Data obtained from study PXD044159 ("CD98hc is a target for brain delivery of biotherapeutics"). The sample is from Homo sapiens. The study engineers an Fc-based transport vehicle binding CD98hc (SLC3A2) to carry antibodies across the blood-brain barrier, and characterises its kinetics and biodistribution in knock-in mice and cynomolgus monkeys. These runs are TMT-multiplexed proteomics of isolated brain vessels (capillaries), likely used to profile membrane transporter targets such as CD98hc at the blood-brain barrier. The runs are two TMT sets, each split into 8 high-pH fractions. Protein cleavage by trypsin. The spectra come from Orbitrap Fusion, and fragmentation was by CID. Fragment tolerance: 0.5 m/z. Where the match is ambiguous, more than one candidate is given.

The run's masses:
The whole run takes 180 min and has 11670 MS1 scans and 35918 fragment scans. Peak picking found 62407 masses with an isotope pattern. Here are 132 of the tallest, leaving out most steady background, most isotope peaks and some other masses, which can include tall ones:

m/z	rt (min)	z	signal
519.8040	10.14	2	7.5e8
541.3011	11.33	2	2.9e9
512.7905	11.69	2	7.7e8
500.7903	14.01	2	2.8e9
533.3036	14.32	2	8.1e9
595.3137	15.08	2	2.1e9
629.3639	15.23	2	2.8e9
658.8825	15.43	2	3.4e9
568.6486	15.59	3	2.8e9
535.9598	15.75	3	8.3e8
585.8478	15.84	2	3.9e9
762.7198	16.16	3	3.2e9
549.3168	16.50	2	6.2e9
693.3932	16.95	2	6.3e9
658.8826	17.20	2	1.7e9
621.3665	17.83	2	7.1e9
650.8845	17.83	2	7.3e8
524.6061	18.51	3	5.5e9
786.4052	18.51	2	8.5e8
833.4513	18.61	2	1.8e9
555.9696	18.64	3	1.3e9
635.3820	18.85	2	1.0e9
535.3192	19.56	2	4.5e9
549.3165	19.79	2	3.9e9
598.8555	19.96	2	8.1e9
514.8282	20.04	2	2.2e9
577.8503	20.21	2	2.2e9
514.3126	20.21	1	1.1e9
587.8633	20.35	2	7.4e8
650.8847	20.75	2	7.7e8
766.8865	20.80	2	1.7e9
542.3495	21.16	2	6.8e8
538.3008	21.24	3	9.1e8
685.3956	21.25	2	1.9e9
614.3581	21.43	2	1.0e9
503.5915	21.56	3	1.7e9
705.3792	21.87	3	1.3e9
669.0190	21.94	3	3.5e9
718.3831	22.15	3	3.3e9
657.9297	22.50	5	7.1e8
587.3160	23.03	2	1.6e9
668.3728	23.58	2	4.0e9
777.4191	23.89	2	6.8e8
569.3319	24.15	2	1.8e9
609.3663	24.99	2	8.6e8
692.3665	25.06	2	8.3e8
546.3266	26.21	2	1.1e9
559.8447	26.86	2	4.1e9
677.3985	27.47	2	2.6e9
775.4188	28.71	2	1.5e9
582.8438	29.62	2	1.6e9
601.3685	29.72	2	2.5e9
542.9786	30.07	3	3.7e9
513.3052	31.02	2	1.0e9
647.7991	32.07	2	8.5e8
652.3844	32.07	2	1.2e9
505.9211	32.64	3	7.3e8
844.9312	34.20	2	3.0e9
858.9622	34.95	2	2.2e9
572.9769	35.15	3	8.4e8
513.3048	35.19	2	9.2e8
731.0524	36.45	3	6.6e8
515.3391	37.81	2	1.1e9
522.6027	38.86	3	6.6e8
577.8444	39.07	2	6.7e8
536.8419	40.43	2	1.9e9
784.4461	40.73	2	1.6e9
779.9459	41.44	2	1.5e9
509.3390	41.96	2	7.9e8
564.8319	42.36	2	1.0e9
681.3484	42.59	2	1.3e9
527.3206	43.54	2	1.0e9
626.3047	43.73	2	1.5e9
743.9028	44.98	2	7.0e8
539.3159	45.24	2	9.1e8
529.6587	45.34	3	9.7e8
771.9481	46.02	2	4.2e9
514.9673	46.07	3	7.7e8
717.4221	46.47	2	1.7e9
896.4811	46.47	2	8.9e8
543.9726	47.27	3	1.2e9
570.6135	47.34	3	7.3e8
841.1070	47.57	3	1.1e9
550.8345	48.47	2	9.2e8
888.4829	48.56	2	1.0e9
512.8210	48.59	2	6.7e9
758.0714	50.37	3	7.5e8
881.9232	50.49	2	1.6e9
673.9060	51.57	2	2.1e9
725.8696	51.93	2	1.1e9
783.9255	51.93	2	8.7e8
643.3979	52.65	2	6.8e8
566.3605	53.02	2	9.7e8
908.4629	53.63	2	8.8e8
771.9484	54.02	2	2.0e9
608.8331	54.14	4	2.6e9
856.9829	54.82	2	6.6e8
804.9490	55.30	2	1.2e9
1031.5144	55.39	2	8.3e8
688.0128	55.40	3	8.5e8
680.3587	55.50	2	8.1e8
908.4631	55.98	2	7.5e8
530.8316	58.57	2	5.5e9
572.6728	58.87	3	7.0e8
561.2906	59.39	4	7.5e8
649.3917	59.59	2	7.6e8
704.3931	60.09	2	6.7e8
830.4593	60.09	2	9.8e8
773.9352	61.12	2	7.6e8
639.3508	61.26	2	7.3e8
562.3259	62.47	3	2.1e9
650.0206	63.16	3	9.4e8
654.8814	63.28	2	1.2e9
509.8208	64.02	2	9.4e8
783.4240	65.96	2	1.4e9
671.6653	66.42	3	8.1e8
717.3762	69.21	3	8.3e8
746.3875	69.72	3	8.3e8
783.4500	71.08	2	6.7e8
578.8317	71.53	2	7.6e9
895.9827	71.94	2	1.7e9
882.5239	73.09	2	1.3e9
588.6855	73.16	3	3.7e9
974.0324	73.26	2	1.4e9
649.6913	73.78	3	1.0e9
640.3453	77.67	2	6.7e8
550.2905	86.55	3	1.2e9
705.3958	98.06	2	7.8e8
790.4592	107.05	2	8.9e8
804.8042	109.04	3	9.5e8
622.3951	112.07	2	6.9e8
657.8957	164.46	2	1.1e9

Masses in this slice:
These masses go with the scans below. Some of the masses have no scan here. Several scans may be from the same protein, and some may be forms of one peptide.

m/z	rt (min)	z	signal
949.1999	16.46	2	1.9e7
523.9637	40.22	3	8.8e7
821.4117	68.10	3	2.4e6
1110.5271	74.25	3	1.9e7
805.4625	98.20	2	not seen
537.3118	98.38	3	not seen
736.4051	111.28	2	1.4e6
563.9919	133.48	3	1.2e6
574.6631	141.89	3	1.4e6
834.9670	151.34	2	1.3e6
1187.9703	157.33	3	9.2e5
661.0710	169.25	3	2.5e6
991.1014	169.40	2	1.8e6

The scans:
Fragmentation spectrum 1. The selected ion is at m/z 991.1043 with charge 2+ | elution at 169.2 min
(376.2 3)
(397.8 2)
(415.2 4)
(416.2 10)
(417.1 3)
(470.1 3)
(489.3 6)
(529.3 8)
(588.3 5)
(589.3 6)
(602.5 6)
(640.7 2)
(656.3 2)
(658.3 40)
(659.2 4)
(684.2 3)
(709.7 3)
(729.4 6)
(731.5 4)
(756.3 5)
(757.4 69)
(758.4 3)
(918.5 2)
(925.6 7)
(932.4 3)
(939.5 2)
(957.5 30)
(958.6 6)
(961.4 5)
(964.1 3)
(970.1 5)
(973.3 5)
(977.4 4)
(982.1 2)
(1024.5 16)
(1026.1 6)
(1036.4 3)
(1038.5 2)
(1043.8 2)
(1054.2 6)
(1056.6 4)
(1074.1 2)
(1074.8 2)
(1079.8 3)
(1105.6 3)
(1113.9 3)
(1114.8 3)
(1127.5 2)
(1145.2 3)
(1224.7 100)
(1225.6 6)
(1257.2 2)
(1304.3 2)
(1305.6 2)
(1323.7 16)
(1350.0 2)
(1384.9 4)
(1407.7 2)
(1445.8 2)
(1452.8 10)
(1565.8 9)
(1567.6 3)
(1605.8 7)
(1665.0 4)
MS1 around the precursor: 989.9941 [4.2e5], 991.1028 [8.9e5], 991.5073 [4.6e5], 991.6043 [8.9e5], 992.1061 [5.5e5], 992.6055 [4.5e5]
Likeliest peptide: [+229.1629]-SVIEVPAVPEEILK[+229.1629]
ID confidence: 0.99
Ions assigned: y1 = 376.2; b2 = 416.2; b2 iso1 = 417.1; y2 = 489.3; b3 = 529.3; y3 = 602.5; b4 = 658.3; b4 iso1 = 659.2; a5 = 729.4; y4 = 731.5; b5 = 757.4; b5 iso1 = 758.4; b7 = 925.6; y6-18 = 939.5; y6 = 957.5; y6 iso1 = 958.6; prec-18^2 = 982.1; b8 = 1024.5; y7-18 = 1038.5; y7 = 1056.6; y9 = 1224.7; y9 iso1 = 1225.6; y10 = 1323.7; y11 = 1452.8; y12 = 1565.8; b13 = 1605.8; y13 = 1665.0

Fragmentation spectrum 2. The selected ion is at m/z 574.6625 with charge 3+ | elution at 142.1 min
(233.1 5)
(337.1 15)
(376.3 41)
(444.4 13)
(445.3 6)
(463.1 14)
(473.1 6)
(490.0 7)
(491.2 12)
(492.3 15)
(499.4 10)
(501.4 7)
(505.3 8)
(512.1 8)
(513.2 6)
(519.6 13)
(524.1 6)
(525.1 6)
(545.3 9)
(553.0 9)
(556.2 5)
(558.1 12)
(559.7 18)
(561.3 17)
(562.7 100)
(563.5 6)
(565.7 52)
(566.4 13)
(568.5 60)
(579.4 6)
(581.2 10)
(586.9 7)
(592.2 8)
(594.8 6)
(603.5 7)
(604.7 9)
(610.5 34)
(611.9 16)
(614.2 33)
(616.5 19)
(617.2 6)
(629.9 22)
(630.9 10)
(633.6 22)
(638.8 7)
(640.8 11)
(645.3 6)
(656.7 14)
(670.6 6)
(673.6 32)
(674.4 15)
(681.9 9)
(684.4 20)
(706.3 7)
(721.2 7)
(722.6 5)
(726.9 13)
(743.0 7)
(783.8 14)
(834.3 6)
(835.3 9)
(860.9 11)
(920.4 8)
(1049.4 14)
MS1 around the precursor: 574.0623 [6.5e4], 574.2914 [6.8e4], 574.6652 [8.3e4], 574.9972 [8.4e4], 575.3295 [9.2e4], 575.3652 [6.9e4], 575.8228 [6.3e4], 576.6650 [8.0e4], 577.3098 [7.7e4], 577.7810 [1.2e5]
Likeliest peptide: unknown

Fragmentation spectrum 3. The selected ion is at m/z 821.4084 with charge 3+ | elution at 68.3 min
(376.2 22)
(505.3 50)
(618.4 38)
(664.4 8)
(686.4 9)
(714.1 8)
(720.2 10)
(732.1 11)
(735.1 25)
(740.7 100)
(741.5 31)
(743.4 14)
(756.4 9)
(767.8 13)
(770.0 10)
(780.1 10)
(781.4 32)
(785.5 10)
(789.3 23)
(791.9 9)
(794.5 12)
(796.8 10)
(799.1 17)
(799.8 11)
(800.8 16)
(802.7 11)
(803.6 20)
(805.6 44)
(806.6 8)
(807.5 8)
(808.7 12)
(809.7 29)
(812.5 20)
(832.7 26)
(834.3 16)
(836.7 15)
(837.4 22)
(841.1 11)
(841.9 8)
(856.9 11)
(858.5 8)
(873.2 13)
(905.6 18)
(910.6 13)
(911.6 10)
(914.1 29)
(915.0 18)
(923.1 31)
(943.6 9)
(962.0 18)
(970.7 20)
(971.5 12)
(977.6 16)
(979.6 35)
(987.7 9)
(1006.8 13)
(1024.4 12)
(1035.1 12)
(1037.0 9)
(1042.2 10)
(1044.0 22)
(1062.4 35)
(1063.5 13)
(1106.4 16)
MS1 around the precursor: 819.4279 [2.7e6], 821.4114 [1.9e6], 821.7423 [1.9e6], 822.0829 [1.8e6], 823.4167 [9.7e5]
Likeliest peptide: LHISPSNMTNQNTNEYLEK[+229.1629]
ID confidence: 0.99
Ions assigned: y1 = 376.2; y2 = 505.3; y3 = 618.4; y4 = 781.4; y11^2 = 791.9; y5 = 910.6; b16^2 = 923.1; b17^2 = 979.6; y6 = 1024.4; b18^2 = 1044.0

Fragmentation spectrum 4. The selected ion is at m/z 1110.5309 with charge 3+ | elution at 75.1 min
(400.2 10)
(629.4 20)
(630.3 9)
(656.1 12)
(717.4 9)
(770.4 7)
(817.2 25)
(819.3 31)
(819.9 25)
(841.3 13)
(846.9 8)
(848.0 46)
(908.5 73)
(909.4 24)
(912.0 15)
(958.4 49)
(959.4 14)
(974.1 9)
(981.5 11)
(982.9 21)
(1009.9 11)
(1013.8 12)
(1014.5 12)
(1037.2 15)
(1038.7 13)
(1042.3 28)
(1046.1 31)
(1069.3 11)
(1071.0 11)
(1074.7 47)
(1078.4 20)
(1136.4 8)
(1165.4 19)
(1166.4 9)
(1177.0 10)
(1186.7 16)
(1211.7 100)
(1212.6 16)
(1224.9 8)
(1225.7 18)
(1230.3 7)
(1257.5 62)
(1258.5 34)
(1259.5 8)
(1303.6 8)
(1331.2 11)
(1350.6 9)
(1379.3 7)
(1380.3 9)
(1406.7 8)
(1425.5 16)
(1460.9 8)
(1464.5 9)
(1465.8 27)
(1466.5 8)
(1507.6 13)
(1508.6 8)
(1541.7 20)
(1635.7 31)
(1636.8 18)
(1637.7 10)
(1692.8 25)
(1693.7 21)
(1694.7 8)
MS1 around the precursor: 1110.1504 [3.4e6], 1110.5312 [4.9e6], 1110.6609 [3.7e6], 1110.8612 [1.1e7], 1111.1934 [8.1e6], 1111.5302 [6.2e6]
Likeliest peptide: [+229.1629]-GLP[+15.9949]GPP[+15.9949]GAP[+15.9949]GPQGFQGPPGEP[+15.9949]GEP[+15.9949]GASGPM[+15.9949]GPR
ID confidence: 0.30
Other candidates: none of these (confidence 0.70)
Ions assigned: b2 = 400.2; y13^2 = 629.4; y7 = 717.4; y8-18 = 770.4; y17^2 = 819.3; b16^2 = 846.9; y18^2 = 848.0; b8 = 908.5; b8 iso1 = 909.4; y19^2 = 912.0; y10 = 958.4; y10 iso1 = 959.4; y21^2 = 1013.8; b20^2 = 1037.2; y22^2 or b10 = 1078.4; b23^2 = 1186.7; y25^2 = 1211.7; y13 = 1257.5; y13 iso1 = 1258.5; b12 = 1303.6; b27^2 = 1350.6; b28^2 = 1379.3; y15-18 = 1425.5; y31^2 = 1465.8; b14 = 1507.6; b14 iso1 = 1508.6; b15 = 1635.7; b15 iso1 = 1636.8; b16 = 1692.8; b16 iso1 = 1693.7

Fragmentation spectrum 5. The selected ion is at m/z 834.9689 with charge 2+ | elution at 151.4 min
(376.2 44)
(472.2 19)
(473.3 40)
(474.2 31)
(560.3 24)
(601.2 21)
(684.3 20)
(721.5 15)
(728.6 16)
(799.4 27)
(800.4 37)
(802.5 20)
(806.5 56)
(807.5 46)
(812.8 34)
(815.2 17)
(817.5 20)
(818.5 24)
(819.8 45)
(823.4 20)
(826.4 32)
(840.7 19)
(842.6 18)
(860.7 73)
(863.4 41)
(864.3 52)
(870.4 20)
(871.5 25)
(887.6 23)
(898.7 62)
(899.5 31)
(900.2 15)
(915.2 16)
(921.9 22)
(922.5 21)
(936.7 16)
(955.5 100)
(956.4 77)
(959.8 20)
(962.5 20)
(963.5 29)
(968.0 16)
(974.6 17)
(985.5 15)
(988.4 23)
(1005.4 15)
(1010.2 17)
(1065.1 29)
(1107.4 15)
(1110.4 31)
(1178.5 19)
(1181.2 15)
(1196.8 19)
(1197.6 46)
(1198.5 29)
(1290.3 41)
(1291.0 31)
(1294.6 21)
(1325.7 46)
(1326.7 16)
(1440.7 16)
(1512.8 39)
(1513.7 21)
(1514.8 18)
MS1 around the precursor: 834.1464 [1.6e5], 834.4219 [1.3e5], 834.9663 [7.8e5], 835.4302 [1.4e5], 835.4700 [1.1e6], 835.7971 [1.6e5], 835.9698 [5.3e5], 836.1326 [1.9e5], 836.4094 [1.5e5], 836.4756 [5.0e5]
Likeliest peptide: [+229.1629]-LEEFDVFSPK[+229.1629]
ID confidence: 0.99
Ions assigned: y1 = 376.2; b2 = 472.2; y2 = 473.3; y3 = 560.3; b3 = 601.2; y5 = 806.5; prec-18^2 = 826.4; b5 = 863.4; b6 = 962.5; b8-18 = 1178.5; y8 = 1197.6; y8 iso1 = 1198.5; y9 = 1326.7

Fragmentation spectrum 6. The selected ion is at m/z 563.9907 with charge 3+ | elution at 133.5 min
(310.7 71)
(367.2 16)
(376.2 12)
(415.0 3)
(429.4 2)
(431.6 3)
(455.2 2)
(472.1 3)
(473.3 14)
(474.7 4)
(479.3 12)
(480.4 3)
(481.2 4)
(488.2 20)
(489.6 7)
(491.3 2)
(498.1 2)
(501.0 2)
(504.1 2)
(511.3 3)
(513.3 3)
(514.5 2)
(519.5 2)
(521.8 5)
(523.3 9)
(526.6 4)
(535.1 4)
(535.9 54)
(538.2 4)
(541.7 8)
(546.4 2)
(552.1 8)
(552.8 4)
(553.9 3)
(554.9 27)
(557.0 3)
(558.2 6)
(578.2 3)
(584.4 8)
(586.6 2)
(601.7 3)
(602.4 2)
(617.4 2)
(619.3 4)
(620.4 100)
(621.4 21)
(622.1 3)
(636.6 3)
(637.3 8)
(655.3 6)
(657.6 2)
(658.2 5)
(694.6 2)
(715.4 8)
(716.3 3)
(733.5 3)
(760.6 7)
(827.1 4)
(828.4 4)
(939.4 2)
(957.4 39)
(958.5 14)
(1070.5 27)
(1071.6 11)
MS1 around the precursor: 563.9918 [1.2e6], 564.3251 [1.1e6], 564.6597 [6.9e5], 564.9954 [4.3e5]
Likeliest peptide: VAESTQVLELPFK[+229.1629]
ID confidence: 0.99
Ions assigned: y3^2 = 310.7; y4^2 = 367.2; y1 = 376.2; b9^2 or y6-18^2 = 479.3; b5 = 488.2; y2 = 523.3; b10^2 = 535.9; b11^2 = 584.4; y3 = 620.4; y3 iso1 = 621.4; b7 = 715.4; b7 iso1 = 716.3; y4 = 733.5; b8 = 828.4; b9 = 957.4; b9 iso1 = 958.5; b10 = 1070.5; b10 iso1 = 1071.6

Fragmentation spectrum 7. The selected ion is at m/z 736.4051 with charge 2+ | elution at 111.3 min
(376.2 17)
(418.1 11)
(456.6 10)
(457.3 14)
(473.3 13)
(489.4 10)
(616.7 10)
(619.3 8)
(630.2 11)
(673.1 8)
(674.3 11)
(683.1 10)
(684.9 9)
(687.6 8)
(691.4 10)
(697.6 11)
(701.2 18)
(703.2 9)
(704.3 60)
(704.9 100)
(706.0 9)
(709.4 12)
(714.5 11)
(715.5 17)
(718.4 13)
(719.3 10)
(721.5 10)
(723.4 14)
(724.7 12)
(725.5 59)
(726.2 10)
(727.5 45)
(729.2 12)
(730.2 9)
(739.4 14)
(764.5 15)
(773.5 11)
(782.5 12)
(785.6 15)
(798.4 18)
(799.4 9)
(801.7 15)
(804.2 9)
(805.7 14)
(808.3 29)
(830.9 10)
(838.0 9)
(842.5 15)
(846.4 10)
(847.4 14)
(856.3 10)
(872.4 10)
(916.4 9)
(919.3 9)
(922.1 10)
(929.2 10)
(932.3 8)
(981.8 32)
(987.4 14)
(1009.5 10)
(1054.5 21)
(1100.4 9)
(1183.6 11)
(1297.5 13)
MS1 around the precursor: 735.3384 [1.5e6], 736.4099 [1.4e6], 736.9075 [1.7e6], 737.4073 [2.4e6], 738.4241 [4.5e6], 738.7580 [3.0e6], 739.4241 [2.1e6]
Likeliest peptide: [+229.1629]-AAIMLLPDENR
ID confidence: 0.70
Other candidates: none of these (confidence 0.30)
Ions assigned: y3 = 418.1; a3 = 457.3; y5 = 630.2; prec-18^2 = 727.5; b5 = 729.2; b6 = 842.5; y7 = 856.3; y8 = 987.4; b8 = 1054.5; y9 = 1100.4; b9 = 1183.6; b10 = 1297.5

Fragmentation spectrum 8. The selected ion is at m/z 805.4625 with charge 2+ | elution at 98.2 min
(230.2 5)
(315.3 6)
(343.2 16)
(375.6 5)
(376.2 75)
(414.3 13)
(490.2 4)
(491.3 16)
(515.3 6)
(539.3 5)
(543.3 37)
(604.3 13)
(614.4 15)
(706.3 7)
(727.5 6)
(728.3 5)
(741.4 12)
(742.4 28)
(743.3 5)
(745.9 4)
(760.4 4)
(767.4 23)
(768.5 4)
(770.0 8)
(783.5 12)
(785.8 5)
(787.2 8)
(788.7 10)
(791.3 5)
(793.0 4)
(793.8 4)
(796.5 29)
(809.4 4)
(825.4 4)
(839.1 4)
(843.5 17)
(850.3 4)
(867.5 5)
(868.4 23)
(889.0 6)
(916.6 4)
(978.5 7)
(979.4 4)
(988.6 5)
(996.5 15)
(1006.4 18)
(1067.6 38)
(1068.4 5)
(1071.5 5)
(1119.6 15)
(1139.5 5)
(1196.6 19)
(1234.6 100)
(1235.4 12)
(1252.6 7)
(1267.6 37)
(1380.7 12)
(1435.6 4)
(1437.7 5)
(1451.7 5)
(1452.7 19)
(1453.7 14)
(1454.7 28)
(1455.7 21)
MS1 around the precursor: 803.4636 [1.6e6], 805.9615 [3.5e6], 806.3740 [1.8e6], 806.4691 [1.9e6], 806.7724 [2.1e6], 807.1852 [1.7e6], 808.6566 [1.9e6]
Likeliest peptide: [+229.1629]-LAEAQTYLDK[+229.1629]
ID confidence: 0.99
Ions assigned: a1 = 315.3; b1 = 343.2; y1 = 376.2; b2 = 414.3; y2 = 491.3; a3 = 515.3; b3 = 543.3; y3 = 604.3; b4 = 614.4; b5 = 742.4; b5 iso1 = 743.3; y4 = 767.4; y4 iso1 = 768.5; prec-18^2 = 796.5; b6-18 = 825.4; b6 = 843.5; y5 = 868.4; b7-18 = 988.6; y6 = 996.5; b7 = 1006.4; y7 = 1067.6; b8 = 1119.6; y8 = 1196.6; b9 = 1234.6; b9 iso1 = 1235.4; y9 = 1267.6

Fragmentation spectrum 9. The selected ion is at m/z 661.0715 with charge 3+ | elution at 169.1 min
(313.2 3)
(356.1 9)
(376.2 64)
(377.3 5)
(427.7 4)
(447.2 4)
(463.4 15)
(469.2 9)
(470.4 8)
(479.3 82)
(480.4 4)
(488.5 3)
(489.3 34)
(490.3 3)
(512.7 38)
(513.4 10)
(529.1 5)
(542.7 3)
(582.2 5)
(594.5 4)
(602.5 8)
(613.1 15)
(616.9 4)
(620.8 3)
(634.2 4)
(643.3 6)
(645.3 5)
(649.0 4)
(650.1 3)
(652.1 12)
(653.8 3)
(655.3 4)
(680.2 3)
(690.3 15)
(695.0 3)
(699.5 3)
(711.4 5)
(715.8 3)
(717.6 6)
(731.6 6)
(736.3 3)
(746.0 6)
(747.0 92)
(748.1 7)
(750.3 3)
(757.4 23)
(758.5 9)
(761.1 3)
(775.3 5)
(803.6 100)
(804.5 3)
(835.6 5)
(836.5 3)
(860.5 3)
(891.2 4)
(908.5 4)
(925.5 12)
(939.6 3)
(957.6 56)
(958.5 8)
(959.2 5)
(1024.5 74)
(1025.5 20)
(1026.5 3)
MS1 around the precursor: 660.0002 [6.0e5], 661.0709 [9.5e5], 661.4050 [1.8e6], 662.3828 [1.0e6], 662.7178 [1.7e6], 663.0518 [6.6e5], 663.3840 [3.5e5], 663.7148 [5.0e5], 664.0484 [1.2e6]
The same neutral mass as scan 1, at another charge and at about the same time. Shared peaks include that scan's b5, b7, b8, y1, y2, y3, y4 and y6.
Likeliest peptide: [+229.1629]-SVIEVPAVPEEILK[+229.1629]
ID confidence: 0.99
Ions assigned: y1 = 376.2; y1 iso1 = 377.3; b7^2 = 463.4; y6^2 = 479.3; y2 = 489.3; y2 iso1 = 490.3; b8^2 = 512.7; y3 = 602.5; y9^2 = 613.1; b11^2 = 690.3; y4 = 731.6; b12^2 = 747.0; b5 = 757.4; b5 iso1 = 758.5; b13^2 = 803.6; y5 = 860.5; b7 = 925.5; y6 = 957.6; y6 iso1 = 958.5; b8 = 1024.5; b8 iso1 = 1025.5

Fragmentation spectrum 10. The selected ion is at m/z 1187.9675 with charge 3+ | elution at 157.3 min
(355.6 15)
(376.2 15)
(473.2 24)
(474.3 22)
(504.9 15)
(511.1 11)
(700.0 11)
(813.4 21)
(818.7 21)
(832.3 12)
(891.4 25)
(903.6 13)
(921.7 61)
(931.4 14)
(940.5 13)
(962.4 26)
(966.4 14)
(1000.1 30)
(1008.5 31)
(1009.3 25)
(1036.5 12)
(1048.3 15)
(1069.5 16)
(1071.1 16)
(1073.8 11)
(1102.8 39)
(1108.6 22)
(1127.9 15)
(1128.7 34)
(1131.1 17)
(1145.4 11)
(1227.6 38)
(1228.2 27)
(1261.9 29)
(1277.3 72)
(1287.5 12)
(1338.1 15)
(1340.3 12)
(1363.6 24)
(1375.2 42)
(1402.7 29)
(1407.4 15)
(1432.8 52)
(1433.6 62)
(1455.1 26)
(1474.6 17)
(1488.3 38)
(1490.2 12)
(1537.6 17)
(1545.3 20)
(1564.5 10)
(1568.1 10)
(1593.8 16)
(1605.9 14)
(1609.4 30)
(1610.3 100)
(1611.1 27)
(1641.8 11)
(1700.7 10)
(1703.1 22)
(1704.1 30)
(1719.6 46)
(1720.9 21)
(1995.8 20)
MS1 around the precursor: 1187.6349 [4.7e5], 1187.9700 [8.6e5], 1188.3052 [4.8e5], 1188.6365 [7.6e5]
Likeliest peptide: [+229.1629]-LPEQPVDVPSEIADSSMTRPQELPELPK[+229.1629] at M+1
ID confidence: 0.45
Other candidates: [+229.1629]-LPEQ[+0.9840]PVDVPSEIADSSMTRPQELPELPK[+229.1629] (confidence 0.45)
Ions assigned (best match): y1 = 376.2; y2 = 473.2; b7^2 = 504.9; y20^3 = 818.7; y14^2 = 921.7; b7 = 1008.5; b7 iso1 = 1009.3; y7-18 = 1036.5; y17^2 = 1071.1; y27^3 = 1073.8; y20^2 = 1227.6; y21^2 = 1277.3; b23^2 = 1375.2; b11-18 = 1402.7; y24^2 = 1432.8; b25^2 = 1488.3; b26^2 = 1545.3; y27^2 = 1610.3; b14 = 1719.6

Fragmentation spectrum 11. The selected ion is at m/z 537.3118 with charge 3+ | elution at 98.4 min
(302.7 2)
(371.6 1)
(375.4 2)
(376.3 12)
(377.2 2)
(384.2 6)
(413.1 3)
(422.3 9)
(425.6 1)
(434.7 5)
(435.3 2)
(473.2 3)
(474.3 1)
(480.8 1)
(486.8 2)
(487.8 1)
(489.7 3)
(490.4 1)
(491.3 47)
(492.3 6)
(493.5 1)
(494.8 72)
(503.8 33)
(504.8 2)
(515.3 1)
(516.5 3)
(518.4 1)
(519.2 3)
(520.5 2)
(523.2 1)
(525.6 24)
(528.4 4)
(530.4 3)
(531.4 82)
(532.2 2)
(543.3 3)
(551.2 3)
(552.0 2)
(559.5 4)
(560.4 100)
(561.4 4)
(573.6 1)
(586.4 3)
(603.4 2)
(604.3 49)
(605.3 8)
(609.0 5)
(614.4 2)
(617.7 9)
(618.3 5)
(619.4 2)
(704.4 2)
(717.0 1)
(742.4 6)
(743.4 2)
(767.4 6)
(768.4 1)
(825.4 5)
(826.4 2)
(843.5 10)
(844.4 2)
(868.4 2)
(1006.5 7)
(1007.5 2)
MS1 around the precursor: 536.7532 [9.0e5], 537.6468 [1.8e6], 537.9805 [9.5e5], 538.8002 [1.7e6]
The same neutral mass as scan 8, in a different charge state and at about the same time. The peaks in common include scan 8's b5, b6, b7, y1, y2, y3, y4 and y5.
Likeliest peptide: [+229.1629]-LAEAQTYLDK[+229.1629]
ID confidence: 0.99
Ions assigned: y3^2 = 302.7; y1 = 376.3; y1 iso1 = 377.2; y4^2 = 384.2; b6^2 = 422.3; y5^2 = 434.7; y2-18 = 473.2; y6-18^2 = 489.7; y2 = 491.3; y2 iso1 = 492.3; b7-18^2 = 494.8; b7^2 = 503.8; y7-18^2 or y7-17^2 = 525.6; prec-18^3 = 531.4; b3 = 543.3; b8^2 = 560.4; y3 = 604.3; y3 iso1 = 605.3; b9^2 = 617.7; b5 = 742.4; b5 iso1 = 743.4; y4 = 767.4; y4 iso1 = 768.4; b6 = 843.5; b6 iso1 = 844.4; y5 = 868.4; b7 = 1006.5; b7 iso1 = 1007.5

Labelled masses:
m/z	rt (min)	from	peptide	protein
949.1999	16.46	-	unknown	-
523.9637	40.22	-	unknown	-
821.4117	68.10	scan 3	LHISPSNMTNQNTNEYLEK[+229.1629]	HDAC1
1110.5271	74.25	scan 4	[+229.1629]-GLP[+15.9949]GPP[+15.9949]GAP[+15.9949]GPQGFQGPPGEP[+15.9949]GEP[+15.9949]GASGPM[+15.9949]GPR (only a guess)	COL1A1, if the peptide is right
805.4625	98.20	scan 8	[+229.1629]-LAEAQTYLDK[+229.1629]	IFIT1 (or a close relative)
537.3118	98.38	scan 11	[+229.1629]-LAEAQTYLDK[+229.1629]	IFIT1 (or a close relative)
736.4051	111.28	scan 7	[+229.1629]-AAIMLLPDENR (uncertain)	DLC1, if the peptide is right
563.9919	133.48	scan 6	VAESTQVLELPFK[+229.1629]	SERPINC1 of Bos taurus, a contaminant
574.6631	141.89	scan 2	unknown	-
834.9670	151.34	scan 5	[+229.1629]-LEEFDVFSPK[+229.1629]	DLC1
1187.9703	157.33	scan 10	[+229.1629]-LPEQPVDVPSEIADSSMTRPQELPELPK[+229.1629] at M+1 (uncertain)	SON
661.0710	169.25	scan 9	[+229.1629]-SVIEVPAVPEEILK[+229.1629]	DLC1
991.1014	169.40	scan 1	[+229.1629]-SVIEVPAVPEEILK[+229.1629]	DLC1

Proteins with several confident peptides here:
- Scans 1, 5 and 9: 2 peptides of Rho GTPase-activating protein 7 (DLC1, Q96QB1). These scans cover residues 550-559 and 1370-1383 of its 1528 residues. Scan 7 may belong here too.